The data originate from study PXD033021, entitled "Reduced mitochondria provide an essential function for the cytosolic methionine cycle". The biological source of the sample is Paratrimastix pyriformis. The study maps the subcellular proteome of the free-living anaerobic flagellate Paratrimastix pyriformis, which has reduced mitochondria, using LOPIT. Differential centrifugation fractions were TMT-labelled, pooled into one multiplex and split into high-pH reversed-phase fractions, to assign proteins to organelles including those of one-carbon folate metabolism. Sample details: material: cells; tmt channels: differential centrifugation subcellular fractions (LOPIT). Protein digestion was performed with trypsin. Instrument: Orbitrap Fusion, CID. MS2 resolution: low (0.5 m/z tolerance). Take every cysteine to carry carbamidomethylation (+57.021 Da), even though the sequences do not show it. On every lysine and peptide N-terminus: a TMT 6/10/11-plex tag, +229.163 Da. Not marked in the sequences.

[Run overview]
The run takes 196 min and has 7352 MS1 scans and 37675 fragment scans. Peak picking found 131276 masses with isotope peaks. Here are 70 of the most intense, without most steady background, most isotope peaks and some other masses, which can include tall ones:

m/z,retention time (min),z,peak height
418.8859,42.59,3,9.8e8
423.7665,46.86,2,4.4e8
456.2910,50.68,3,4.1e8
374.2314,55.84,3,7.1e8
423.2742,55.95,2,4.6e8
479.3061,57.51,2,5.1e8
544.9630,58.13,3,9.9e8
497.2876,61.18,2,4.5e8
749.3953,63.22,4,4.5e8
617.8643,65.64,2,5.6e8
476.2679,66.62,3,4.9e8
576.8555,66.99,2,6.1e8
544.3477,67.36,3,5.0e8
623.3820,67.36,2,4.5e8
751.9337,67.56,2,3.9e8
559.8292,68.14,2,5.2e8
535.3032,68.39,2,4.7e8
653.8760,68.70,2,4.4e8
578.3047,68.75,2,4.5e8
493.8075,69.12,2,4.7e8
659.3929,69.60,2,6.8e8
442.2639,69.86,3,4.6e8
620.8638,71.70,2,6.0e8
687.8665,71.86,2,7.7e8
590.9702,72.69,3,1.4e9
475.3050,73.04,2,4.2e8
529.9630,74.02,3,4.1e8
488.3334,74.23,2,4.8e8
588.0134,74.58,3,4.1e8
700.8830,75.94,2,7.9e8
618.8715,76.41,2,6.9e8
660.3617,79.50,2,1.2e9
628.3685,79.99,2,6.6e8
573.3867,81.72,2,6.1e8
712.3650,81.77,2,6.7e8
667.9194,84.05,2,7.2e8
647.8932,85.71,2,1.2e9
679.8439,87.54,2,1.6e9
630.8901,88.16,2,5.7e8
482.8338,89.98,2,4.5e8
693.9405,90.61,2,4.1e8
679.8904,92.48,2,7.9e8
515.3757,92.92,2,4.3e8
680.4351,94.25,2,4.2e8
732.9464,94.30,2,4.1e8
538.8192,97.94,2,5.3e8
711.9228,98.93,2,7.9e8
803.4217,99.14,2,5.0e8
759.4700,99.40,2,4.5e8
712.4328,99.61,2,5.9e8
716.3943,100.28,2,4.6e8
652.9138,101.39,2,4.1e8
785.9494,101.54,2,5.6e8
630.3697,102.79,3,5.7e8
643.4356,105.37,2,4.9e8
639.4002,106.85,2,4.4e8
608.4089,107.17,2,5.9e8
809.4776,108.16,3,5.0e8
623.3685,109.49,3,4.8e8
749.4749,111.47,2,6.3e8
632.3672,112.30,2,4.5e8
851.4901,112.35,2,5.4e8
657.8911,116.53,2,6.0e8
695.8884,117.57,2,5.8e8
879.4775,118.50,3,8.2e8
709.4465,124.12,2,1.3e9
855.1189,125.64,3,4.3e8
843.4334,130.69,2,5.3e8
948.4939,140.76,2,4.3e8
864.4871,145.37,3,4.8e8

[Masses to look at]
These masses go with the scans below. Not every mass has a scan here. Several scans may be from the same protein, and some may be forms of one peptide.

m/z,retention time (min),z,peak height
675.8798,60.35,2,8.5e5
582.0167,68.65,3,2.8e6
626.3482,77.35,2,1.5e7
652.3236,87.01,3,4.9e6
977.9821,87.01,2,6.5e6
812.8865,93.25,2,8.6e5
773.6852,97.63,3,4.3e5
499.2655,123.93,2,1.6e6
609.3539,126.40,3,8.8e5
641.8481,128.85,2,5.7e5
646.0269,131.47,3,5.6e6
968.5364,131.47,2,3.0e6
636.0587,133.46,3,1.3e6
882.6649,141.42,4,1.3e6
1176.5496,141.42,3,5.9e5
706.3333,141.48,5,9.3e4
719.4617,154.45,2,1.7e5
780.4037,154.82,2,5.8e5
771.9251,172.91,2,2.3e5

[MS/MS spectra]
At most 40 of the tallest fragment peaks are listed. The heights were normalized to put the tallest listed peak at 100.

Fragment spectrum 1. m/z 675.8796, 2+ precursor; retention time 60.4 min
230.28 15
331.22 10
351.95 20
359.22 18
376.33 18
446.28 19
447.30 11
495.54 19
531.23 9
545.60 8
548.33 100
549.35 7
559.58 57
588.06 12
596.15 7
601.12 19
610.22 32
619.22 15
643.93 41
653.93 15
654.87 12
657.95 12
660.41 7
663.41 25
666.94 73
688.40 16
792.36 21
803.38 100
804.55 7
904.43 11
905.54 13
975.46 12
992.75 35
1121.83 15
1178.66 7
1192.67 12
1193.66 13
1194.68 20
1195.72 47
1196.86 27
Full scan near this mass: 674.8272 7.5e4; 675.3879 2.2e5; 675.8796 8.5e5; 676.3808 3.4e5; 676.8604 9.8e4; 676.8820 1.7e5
Sequence: ESIEDTAK, probability 99%
Source protein: ornithine carbamoyltransferase (PAPYR_1385, A0ABQ8UXT3)
Annotated peaks:
230.28 15 unassigned
331.22 10 a1
351.95 20 unassigned
359.22 18 b1
376.33 18 y1
446.28 19 b2
447.30 11 y2
495.54 19 unassigned
531.23 9 a3 or y3-NH3
545.60 8 unassigned
548.33 100 y3
549.35 7 y3 M+1
559.58 57 unassigned
588.06 12 unassigned
596.15 7 unassigned
601.12 19 unassigned
610.22 32 unassigned
619.22 15 unassigned
643.93 41 unassigned
653.93 15 unassigned
654.87 12 unassigned
657.95 12 unassigned
660.41 7 a4
663.41 25 y4
666.94 73 p-H2O++
688.40 16 b4
792.36 21 y5
803.38 100 b5
804.55 7 b5 M+1
904.43 11 b6
905.54 13 y6
975.46 12 b7
992.75 35 y7
1121.83 15 unassigned
1178.66 7 unassigned
1192.67 12 unassigned
1193.66 13 unassigned
1194.68 20 unassigned
1195.72 47 unassigned
1196.86 27 unassigned

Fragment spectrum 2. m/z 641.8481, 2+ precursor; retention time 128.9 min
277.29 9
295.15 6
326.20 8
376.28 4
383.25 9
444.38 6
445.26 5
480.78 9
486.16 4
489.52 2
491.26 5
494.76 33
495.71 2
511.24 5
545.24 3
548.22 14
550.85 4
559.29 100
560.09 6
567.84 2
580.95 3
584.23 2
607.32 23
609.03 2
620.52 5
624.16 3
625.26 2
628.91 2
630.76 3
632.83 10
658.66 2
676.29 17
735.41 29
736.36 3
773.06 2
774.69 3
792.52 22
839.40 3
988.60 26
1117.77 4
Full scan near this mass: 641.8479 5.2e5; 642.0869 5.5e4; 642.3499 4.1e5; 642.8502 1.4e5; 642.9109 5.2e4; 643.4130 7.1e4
Sequence: TLYQGPVEF, probability 99%
Source protein: ceramide glucosyltransferase (PAPYR_7177, A0ABQ8UHK1)
Annotated peaks:
277.29 9 y2-H2O
295.15 6 y2
326.20 8 unassigned
376.28 4 y3-H2O
383.25 9 unassigned
444.38 6 b2
445.26 5 unassigned
480.78 9 unassigned
486.16 4 unassigned
489.52 2 unassigned
491.26 5 y4
494.76 33 unassigned
495.71 2 unassigned
511.24 5 unassigned
545.24 3 unassigned
548.22 14 y5
550.85 4 unassigned
559.29 100 unassigned
560.09 6 unassigned
567.84 2 unassigned
580.95 3 unassigned
584.23 2 unassigned
607.32 23 b3
609.03 2 unassigned
620.52 5 unassigned
624.16 3 unassigned
625.26 2 unassigned
628.91 2 unassigned
630.76 3 unassigned
632.83 10 p-H2O++
658.66 2 unassigned
676.29 17 y6
735.41 29 b4
736.36 3 b4 M+1
773.06 2 unassigned
774.69 3 unassigned
792.52 22 b5
839.40 3 y7
988.60 26 b7
1117.77 4 b8

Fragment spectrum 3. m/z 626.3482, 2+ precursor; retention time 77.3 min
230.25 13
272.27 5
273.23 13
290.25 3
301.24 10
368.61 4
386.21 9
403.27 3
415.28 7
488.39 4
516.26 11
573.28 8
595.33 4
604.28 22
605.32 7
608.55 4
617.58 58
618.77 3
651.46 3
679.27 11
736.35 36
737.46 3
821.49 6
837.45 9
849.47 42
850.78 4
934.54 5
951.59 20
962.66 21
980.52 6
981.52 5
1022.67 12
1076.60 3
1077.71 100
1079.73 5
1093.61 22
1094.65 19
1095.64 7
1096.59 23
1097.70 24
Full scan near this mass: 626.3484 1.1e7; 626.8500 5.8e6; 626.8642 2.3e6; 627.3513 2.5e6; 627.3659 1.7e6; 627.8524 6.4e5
Sequence: ANTYGILDR, probability 99%
Source protein: ceramide glucosyltransferase (PAPYR_7177, A0ABQ8UHK1)
Annotated peaks:
230.25 13 unassigned
272.27 5 y2-H2O
273.23 13 a1
290.25 3 y2
301.24 10 b1
368.61 4 y6++
386.21 9 y3-NH3
403.27 3 y3
415.28 7 b2
488.39 4 a3
516.26 11 b3 or y4
573.28 8 y5
595.33 4 unassigned
604.28 22 unassigned
605.32 7 unassigned
608.55 4 unassigned
617.58 58 p-H2O++
618.77 3 unassigned
651.46 3 a4
679.27 11 b4
736.35 36 y6
737.46 3 y6 M+1
821.49 6 a6
837.45 9 y7
849.47 42 b6
850.78 4 unassigned
934.54 5 unassigned
951.59 20 y8
962.66 21 b7
980.52 6 unassigned
981.52 5 unassigned
1022.67 12 unassigned
1076.60 3 unassigned
1077.71 100 b8
1079.73 5 unassigned
1093.61 22 unassigned
1094.65 19 unassigned
1095.64 7 unassigned
1096.59 23 unassigned
1097.70 24 unassigned

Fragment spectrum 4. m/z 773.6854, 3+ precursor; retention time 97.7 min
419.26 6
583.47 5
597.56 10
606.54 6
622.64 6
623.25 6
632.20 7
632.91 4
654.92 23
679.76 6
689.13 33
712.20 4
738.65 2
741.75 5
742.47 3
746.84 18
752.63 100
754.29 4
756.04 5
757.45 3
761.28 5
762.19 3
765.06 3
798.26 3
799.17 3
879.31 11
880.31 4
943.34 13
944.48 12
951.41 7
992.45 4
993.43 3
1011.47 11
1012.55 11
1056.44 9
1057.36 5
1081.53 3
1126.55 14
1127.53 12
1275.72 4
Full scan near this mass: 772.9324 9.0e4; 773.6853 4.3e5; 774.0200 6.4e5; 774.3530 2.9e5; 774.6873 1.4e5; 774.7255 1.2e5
Sequence: M(+15.99)AYCGDLHN(+0.98)NVTYDLMR, probability 95% or M(+15.99)AYCGDLHNN(+0.98)VTYDLMR, probability 5%
The fragments leave the site open.
Source protein: ornithine carbamoyltransferase (PAPYR_1385, A0ABQ8UXT3)
Annotated peaks (first sequence):
419.26 6 y3
583.47 5 unassigned
597.56 10 b8++
606.54 6 unassigned
622.64 6 unassigned
623.25 6 y10-H2O++
632.20 7 y10++
632.91 4 unassigned
654.92 23 b9++
679.76 6 y11-H2O++
689.13 33 y11++
712.20 4 unassigned
738.65 2 unassigned
741.75 5 unassigned
742.47 3 unassigned
746.84 18 y12++
752.63 100 b11-H2O++
754.29 4 unassigned
756.04 5 unassigned
757.45 3 unassigned
761.28 5 b11++
762.19 3 unassigned
765.06 3 unassigned
798.26 3 y6
799.17 3 unassigned
879.31 11 unassigned
880.31 4 unassigned
943.34 13 b6
944.48 12 unassigned
951.41 7 unassigned
992.45 4 unassigned
993.43 3 unassigned
1011.47 11 y8
1012.55 11 unassigned
1056.44 9 b7
1057.36 5 b7 M+1
1081.53 3 unassigned
1126.55 14 y9
1127.53 12 y9 M+1
1275.72 4 unassigned

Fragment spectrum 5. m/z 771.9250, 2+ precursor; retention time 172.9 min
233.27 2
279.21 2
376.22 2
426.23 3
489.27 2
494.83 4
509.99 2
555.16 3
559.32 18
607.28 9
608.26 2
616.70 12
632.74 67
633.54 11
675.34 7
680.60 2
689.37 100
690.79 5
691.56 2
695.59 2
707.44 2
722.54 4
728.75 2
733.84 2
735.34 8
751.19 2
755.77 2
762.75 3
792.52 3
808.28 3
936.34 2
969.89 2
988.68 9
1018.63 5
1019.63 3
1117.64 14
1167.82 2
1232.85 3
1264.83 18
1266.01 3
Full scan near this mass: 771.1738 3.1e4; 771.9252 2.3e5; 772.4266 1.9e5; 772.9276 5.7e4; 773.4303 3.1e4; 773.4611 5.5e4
Compared with scan 2, the neutral mass is about 260.15 Da heavier. Recurring here: that scan's b3, b4, b5, b7 and b8. Shifted by that mass: that scan's y2 to 555.16 (y4 here), y5 to 808.28 (y7 here).
Sequence: TLYQGPVEFIF, probability 99%
Source protein: ceramide glucosyltransferase (PAPYR_7177, A0ABQ8UHK1)
Annotated peaks:
233.27 2 unassigned
279.21 2 y2
376.22 2 unassigned
426.23 3 unassigned
489.27 2 unassigned
494.83 4 unassigned
509.99 2 unassigned
555.16 3 y4
559.32 18 unassigned
607.28 9 b3
608.26 2 b3 M+1
616.70 12 unassigned
632.74 67 unassigned
633.54 11 unassigned
675.34 7 unassigned
680.60 2 unassigned
689.37 100 unassigned
690.79 5 unassigned
691.56 2 unassigned
695.59 2 unassigned
707.44 2 a4
722.54 4 unassigned
728.75 2 unassigned
733.84 2 unassigned
735.34 8 b4
751.19 2 unassigned
755.77 2 unassigned
762.75 3 unassigned
792.52 3 b5
808.28 3 y7
936.34 2 unassigned
969.89 2 unassigned
988.68 9 b7
1018.63 5 unassigned
1019.63 3 unassigned
1117.64 14 b8
1167.82 2 unassigned
1232.85 3 unassigned
1264.83 18 b9
1266.01 3 b9 M+1

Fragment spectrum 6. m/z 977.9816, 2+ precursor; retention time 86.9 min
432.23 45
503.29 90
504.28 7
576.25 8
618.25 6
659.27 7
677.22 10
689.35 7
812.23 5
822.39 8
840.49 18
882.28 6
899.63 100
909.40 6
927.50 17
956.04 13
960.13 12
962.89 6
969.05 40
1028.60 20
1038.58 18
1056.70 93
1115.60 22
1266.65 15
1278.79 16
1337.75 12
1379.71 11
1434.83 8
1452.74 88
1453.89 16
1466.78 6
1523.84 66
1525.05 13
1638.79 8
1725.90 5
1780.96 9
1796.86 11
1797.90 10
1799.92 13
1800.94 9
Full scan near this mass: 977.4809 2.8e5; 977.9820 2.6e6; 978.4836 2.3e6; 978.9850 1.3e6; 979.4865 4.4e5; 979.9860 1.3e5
Sequence: SDGSTYSEPLADSLQR, probability 99%
Source protein: ceramide glucosyltransferase (PAPYR_7177, A0ABQ8UHK1)
Annotated peaks:
432.23 45 b2
503.29 90 y4
504.28 7 y4 M+1
576.25 8 b4
618.25 6 y5
659.27 7 b5-H2O
677.22 10 b5
689.35 7 y6
812.23 5 unassigned
822.39 8 b6-H2O
840.49 18 b6
882.28 6 unassigned
899.63 100 y8
909.40 6 b7-H2O
927.50 17 b7
956.04 13 unassigned
960.13 12 unassigned
962.89 6 unassigned
969.05 40 p-H2O++
1028.60 20 y9
1038.58 18 b8-H2O
1056.70 93 b8
1115.60 22 y10
1266.65 15 b10
1278.79 16 y11
1337.75 12 b11
1379.71 11 y12
1434.83 8 b12-H2O
1452.74 88 b12
1453.89 16 b12 M+1
1466.78 6 y13
1523.84 66 y14
1525.05 13 unassigned
1638.79 8 y15
1725.90 5 unassigned
1780.96 9 b15
1796.86 11 unassigned
1797.90 10 unassigned
1799.92 13 unassigned
1800.94 9 unassigned

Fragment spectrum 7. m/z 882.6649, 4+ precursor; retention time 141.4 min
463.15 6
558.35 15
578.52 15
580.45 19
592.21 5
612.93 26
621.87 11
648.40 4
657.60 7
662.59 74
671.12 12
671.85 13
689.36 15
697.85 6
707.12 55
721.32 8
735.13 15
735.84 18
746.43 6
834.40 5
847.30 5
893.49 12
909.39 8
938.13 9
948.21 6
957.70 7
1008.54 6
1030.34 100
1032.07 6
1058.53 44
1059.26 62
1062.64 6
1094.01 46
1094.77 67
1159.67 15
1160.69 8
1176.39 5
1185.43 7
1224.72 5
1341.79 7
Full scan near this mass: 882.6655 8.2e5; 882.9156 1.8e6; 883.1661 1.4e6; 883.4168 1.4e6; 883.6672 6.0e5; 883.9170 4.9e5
Sequence: SAAVMGFDM(+15.99)SVAGPSGPGFEVEPEVLEECQR, probability 98%
Source protein: ornithine carbamoyltransferase (PAPYR_1385, A0ABQ8UXT3)
Annotated peaks:
463.15 6 y3
558.35 15 b4
578.52 15 b9++
580.45 19 y9++
592.21 5 y4
612.93 26 unassigned
621.87 11 b10++
648.40 4 unassigned
657.60 7 unassigned
662.59 74 unassigned
671.12 12 unassigned
671.85 13 unassigned
689.36 15 b5
697.85 6 unassigned
707.12 55 b12++
721.32 8 y5
735.13 15 unassigned
735.84 18 unassigned
746.43 6 b6
834.40 5 y6
847.30 5 unassigned
893.49 12 b7
909.39 8 y15++
938.13 9 y16++
948.21 6 unassigned
957.70 7 unassigned
1008.54 6 b8
1030.34 100 y18++
1032.07 6 unassigned
1058.53 44 y19++
1059.26 62 unassigned
1062.64 6 unassigned
1094.01 46 y20++
1094.77 67 unassigned
1159.67 15 y9
1160.69 8 y9 M+1
1176.39 5 unassigned
1185.43 7 unassigned
1224.72 5 unassigned
1341.79 7 b11

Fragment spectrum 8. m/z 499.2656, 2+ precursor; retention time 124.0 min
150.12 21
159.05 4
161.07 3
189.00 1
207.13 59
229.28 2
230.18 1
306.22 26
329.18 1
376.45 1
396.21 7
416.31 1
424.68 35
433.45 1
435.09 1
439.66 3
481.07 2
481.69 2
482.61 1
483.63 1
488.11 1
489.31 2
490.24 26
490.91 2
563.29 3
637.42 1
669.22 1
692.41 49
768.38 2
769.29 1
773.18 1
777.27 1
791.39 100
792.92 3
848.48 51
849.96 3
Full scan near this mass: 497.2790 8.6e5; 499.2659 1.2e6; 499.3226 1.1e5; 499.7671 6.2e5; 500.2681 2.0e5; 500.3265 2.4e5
Sequence: VSFEVGM, probability 99%
Source protein: ornithine carbamoyltransferase (PAPYR_1385, A0ABQ8UXT3)
Annotated peaks:
150.12 21 y1
159.05 4 unassigned
161.07 3 unassigned
189.00 1 unassigned
207.13 59 y2
229.28 2 unassigned
230.18 1 unassigned
306.22 26 y3
329.18 1 unassigned
376.45 1 unassigned
396.21 7 unassigned
416.31 1 unassigned
424.68 35 unassigned
433.45 1 unassigned
435.09 1 unassigned
439.66 3 unassigned
481.07 2 unassigned
481.69 2 unassigned
482.61 1 unassigned
483.63 1 unassigned
488.11 1 unassigned
489.31 2 unassigned
490.24 26 p-H2O++
490.91 2 unassigned
563.29 3 b3
637.42 1 unassigned
669.22 1 unassigned
692.41 49 b4
768.38 2 unassigned
769.29 1 unassigned
773.18 1 unassigned
777.27 1 unassigned
791.39 100 b5
792.92 3 unassigned
848.48 51 b6
849.96 3 unassigned

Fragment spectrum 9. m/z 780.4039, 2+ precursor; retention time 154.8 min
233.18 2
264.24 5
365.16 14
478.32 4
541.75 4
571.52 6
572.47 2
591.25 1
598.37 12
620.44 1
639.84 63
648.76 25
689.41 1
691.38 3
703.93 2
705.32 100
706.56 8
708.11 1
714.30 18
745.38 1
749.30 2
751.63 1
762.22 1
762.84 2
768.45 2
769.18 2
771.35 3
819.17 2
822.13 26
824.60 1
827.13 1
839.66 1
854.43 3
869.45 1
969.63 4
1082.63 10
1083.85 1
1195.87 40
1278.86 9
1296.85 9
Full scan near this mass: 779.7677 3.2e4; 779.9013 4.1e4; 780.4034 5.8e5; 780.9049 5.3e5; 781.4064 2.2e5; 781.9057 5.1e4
Sequence: LGGYAYDLITMN, probability 99%
Source protein: ceramide glucosyltransferase (PAPYR_7177, A0ABQ8UHK1)
Annotated peaks:
233.18 2 unassigned
264.24 5 y2
365.16 14 y3
478.32 4 y4
541.75 4 unassigned
571.52 6 unassigned
572.47 2 unassigned
591.25 1 unassigned
598.37 12 unassigned
620.44 1 unassigned
639.84 63 unassigned
648.76 25 unassigned
689.41 1 unassigned
691.38 3 b5
703.93 2 unassigned
705.32 100 unassigned
706.56 8 unassigned
708.11 1 unassigned
714.30 18 unassigned
745.38 1 unassigned
749.30 2 unassigned
751.63 1 unassigned
762.22 1 unassigned
762.84 2 unassigned
768.45 2 unassigned
769.18 2 unassigned
771.35 3 p-H2O++
819.17 2 unassigned
822.13 26 unassigned
824.60 1 unassigned
827.13 1 unassigned
839.66 1 unassigned
854.43 3 b6
869.45 1 unassigned
969.63 4 b7
1082.63 10 b8
1083.85 1 unassigned
1195.87 40 b9
1278.86 9 b10-H2O
1296.85 9 b10

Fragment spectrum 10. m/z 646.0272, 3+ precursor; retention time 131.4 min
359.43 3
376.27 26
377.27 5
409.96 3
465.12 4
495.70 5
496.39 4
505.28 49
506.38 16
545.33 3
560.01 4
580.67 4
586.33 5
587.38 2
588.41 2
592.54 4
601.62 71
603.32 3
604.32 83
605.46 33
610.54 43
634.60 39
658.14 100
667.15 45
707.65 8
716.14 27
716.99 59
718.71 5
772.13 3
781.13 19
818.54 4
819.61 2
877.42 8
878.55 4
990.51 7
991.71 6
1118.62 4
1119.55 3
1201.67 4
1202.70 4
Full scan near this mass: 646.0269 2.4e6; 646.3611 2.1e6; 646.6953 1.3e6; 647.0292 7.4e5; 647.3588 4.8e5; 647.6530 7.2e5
Sequence: QMLCDLQTIVEK, probability 99%
Source protein: ornithine carbamoyltransferase (PAPYR_1385, A0ABQ8UXT3)
Annotated peaks:
359.43 3 unassigned
376.27 26 y1
377.27 5 y1 M+1
409.96 3 y5++
465.12 4 unassigned
495.70 5 b6++
496.39 4 unassigned
505.28 49 y2
506.38 16 y2 M+1
545.33 3 unassigned
560.01 4 b7++
580.67 4 unassigned
586.33 5 y3-H2O
587.38 2 unassigned
588.41 2 unassigned
592.54 4 unassigned
601.62 71 b8-H2O++
603.32 3 unassigned
604.32 83 y3
605.46 33 y3 M+1
610.54 43 b8++
634.60 39 unassigned
658.14 100 b9-H2O++
667.15 45 b9++
707.65 8 b10-H2O++
716.14 27 b10++ or y10-NH3++
716.99 59 unassigned
718.71 5 unassigned
772.13 3 unassigned
781.13 19 b11++ or y11-H2O++
818.54 4 y5
819.61 2 y5 M+1
877.42 8 b5
878.55 4 b5 M+1
990.51 7 b6
991.71 6 unassigned
1118.62 4 b7
1119.55 3 b7 M+1
1201.67 4 b8-H2O
1202.70 4 b8-H2O M+1

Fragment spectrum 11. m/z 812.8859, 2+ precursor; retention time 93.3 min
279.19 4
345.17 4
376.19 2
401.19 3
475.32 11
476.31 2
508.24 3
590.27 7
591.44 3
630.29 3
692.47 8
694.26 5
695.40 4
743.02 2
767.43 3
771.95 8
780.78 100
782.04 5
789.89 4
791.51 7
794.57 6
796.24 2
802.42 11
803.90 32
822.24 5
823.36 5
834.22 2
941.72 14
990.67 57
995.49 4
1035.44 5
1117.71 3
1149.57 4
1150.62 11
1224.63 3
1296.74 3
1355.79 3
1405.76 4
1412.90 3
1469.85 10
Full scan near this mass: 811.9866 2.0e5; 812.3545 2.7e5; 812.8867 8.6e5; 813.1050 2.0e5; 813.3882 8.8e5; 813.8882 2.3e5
Against scan 8, this peptide measures about 627.24 Da heavier. The peaks in common include that scan's b4 and b5. Moved by the same mass: that scan's y2 to 834.22 (y8 here).
Sequence: VSFEVGM(+15.99)TQMGGH, probability 98%
Source protein: ornithine carbamoyltransferase (PAPYR_1385, A0ABQ8UXT3)
Annotated peaks:
279.19 4 unassigned
345.17 4 unassigned
376.19 2 unassigned
401.19 3 y4
475.32 11 unassigned
476.31 2 unassigned
508.24 3 unassigned
590.27 7 unassigned
591.44 3 unassigned
630.29 3 y6
692.47 8 b4
694.26 5 unassigned
695.40 4 unassigned
743.02 2 unassigned
767.43 3 unassigned
771.95 8 unassigned
780.78 100 unassigned
782.04 5 unassigned
789.89 4 unassigned
791.51 7 b5
794.57 6 unassigned
796.24 2 unassigned
802.42 11 unassigned
803.90 32 p-H2O++
822.24 5 unassigned
823.36 5 unassigned
834.22 2 y8
941.72 14 unassigned
990.67 57 unassigned
995.49 4 b7
1035.44 5 unassigned
1117.71 3 unassigned
1149.57 4 unassigned
1150.62 11 unassigned
1224.63 3 b9
1296.74 3 y12
1355.79 3 b10
1405.76 4 unassigned
1412.90 3 b11
1469.85 10 b12

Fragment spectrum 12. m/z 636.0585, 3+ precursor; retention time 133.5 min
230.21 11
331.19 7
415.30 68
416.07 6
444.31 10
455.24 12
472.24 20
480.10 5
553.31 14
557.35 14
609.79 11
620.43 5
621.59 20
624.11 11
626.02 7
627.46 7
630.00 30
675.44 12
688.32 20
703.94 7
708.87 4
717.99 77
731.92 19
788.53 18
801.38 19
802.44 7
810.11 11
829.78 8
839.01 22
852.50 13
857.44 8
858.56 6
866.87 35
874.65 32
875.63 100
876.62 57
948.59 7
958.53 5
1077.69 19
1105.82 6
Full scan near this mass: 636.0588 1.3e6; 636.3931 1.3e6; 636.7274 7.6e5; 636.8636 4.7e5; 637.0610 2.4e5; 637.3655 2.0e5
Sequence: TLLMLFEKPSLR, probability 99%
Source protein: ornithine carbamoyltransferase (PAPYR_1385, A0ABQ8UXT3)
Annotated peaks:
230.21 11 unassigned
331.19 7 b1
415.30 68 y5++
416.07 6 unassigned
444.31 10 b2
455.24 12 y4-NH3
472.24 20 y4
480.10 5 y6++
553.31 14 y7++
557.35 14 b3
609.79 11 y8++
620.43 5 unassigned
621.59 20 unassigned
624.11 11 unassigned
626.02 7 unassigned
627.46 7 unassigned
630.00 30 p-H2O+++
675.44 12 y9++
688.32 20 b4
703.94 7 unassigned
708.87 4 b8-H2O++
717.99 77 b8++
731.92 19 y10++
788.53 18 y11++
801.38 19 b5
802.44 7 b5 M+1
810.11 11 b10++
829.78 8 unassigned
839.01 22 unassigned
852.50 13 unassigned
857.44 8 b11-H2O++
858.56 6 unassigned
866.87 35 b11++
874.65 32 unassigned
875.63 100 unassigned
876.62 57 unassigned
948.59 7 b6
958.53 5 y6
1077.69 19 b7
1105.82 6 y7

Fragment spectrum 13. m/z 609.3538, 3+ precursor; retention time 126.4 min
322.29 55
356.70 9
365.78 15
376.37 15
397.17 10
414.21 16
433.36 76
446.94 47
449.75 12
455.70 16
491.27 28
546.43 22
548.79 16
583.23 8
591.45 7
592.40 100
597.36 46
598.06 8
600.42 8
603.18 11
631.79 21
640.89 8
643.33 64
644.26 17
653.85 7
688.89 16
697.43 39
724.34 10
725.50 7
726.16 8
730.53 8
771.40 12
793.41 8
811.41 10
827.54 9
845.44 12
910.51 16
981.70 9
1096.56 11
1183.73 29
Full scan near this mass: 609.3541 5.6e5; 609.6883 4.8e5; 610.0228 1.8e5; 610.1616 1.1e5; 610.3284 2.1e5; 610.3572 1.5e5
Sequence: AIFYSVADSPLGK, probability 99%
Source protein: ornithine carbamoyltransferase (PAPYR_1385, A0ABQ8UXT3)
Annotated peaks:
322.29 55 y4++
356.70 9 unassigned
365.78 15 y5++
376.37 15 y1
397.17 10 unassigned
414.21 16 b2
433.36 76 y2
446.94 47 b6-H2O++
449.75 12 y7-H2O++
455.70 16 b6++
491.27 28 b7++
546.43 22 y3
548.79 16 b8++
583.23 8 b9-H2O++
591.45 7 unassigned
592.40 100 b9++
597.36 46 unassigned
598.06 8 unassigned
600.42 8 unassigned
603.18 11 unassigned
631.79 21 b10-H2O++
640.89 8 b10++
643.33 64 y4
644.26 17 y4 M+1
653.85 7 unassigned
688.89 16 unassigned
697.43 39 b11++
724.34 10 b4
725.50 7 unassigned
726.16 8 b12++
730.53 8 y5
771.40 12 unassigned
793.41 8 b5-H2O
811.41 10 b5
827.54 9 unassigned
845.44 12 y6
910.51 16 b6
981.70 9 b7
1096.56 11 b8
1183.73 29 b9

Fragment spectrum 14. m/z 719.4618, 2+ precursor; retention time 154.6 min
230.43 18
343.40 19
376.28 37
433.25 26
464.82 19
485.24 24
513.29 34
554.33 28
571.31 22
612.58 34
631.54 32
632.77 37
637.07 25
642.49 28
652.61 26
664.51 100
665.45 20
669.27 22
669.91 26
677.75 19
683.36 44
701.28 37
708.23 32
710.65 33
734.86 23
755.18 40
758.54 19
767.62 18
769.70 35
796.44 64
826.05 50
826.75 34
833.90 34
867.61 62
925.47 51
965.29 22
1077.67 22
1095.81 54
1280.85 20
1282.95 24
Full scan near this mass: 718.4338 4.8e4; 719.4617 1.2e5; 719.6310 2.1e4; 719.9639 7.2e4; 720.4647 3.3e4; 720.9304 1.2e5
Sequence: LGLVALAPLWR, probability 99%
Source protein: Diphthine--ammonia ligase (PAPYR_8706, A0ABQ8UA34)
Annotated peaks:
230.43 18 unassigned
343.40 19 b1
376.28 37 unassigned
433.25 26 unassigned
464.82 19 unassigned
485.24 24 a3
513.29 34 b3
554.33 28 y4-NH3
571.31 22 y4
612.58 34 b4
631.54 32 unassigned
632.77 37 unassigned
637.07 25 unassigned
642.49 28 y5
652.61 26 unassigned
664.51 100 unassigned
665.45 20 unassigned
669.27 22 unassigned
669.91 26 unassigned
677.75 19 unassigned
683.36 44 b5
701.28 37 unassigned
708.23 32 unassigned
710.65 33 p-H2O++
734.86 23 unassigned
755.18 40 y6
758.54 19 unassigned
767.62 18 unassigned
769.70 35 unassigned
796.44 64 b6
826.05 50 unassigned
826.75 34 y7
833.90 34 unassigned
867.61 62 b7
925.47 51 y8
965.29 22 unassigned
1077.67 22 b9
1095.81 54 y10
1280.85 20 unassigned
1282.95 24 unassigned

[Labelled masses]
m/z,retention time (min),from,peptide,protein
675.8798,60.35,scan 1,ESIEDTAK,ornithine carbamoyltransferase (A0ABQ8UXT3)
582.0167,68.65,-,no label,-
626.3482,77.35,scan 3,ANTYGILDR,ceramide glucosyltransferase (A0ABQ8UHK1)
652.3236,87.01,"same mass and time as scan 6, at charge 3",SDGSTYSEPLADSLQR,ceramide glucosyltransferase (A0ABQ8UHK1)
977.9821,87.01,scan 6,SDGSTYSEPLADSLQR,ceramide glucosyltransferase (A0ABQ8UHK1)
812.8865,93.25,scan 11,VSFEVGM(+15.99)TQMGGH,ornithine carbamoyltransferase (A0ABQ8UXT3)
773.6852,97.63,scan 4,M(+15.99)AYCGDLHN(+0.98)NVTYDLMR (site uncertain),ornithine carbamoyltransferase (A0ABQ8UXT3)
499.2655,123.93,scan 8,VSFEVGM,ornithine carbamoyltransferase (A0ABQ8UXT3)
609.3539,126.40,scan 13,AIFYSVADSPLGK,ornithine carbamoyltransferase (A0ABQ8UXT3)
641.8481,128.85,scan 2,TLYQGPVEF,ceramide glucosyltransferase (A0ABQ8UHK1)
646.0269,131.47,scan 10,QMLCDLQTIVEK,ornithine carbamoyltransferase (A0ABQ8UXT3)
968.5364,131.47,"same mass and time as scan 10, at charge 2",QMLCDLQTIVEK,ornithine carbamoyltransferase (A0ABQ8UXT3)
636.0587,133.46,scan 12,TLLMLFEKPSLR,ornithine carbamoyltransferase (A0ABQ8UXT3)
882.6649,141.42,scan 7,SAAVMGFDM(+15.99)SVAGPSGPGFEVEPEVLEECQR,ornithine carbamoyltransferase (A0ABQ8UXT3)
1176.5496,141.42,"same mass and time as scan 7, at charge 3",SAAVMGFDM(+15.99)SVAGPSGPGFEVEPEVLEECQR,ornithine carbamoyltransferase (A0ABQ8UXT3)
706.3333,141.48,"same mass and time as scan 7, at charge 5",SAAVMGFDM(+15.99)SVAGPSGPGFEVEPEVLEECQR,ornithine carbamoyltransferase (A0ABQ8UXT3)
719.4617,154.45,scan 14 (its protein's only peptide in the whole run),LGLVALAPLWR,Diphthine--ammonia ligase (A0ABQ8UA34) (rests on one peptide)
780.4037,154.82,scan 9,LGGYAYDLITMN,ceramide glucosyltransferase (A0ABQ8UHK1)
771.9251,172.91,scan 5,TLYQGPVEFIF,ceramide glucosyltransferase (A0ABQ8UHK1)

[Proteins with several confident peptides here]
- Scans 1, 4, 7, 8, 10, 11, 12 and 13: 8 peptides of ornithine carbamoyltransferase (PAPYR_1385, A0ABQ8UXT3). These scans cover residues 41-52, 55-80, 82-89, 131-142 and 151-198 of its 313 residues.
- Scans 2, 3, 5, 6 and 9: 5 peptides of ceramide glucosyltransferase (PAPYR_7177, A0ABQ8UHK1). These scans cover residues 69-79, 217-225, 228-239 and 424-439 of its 541 residues.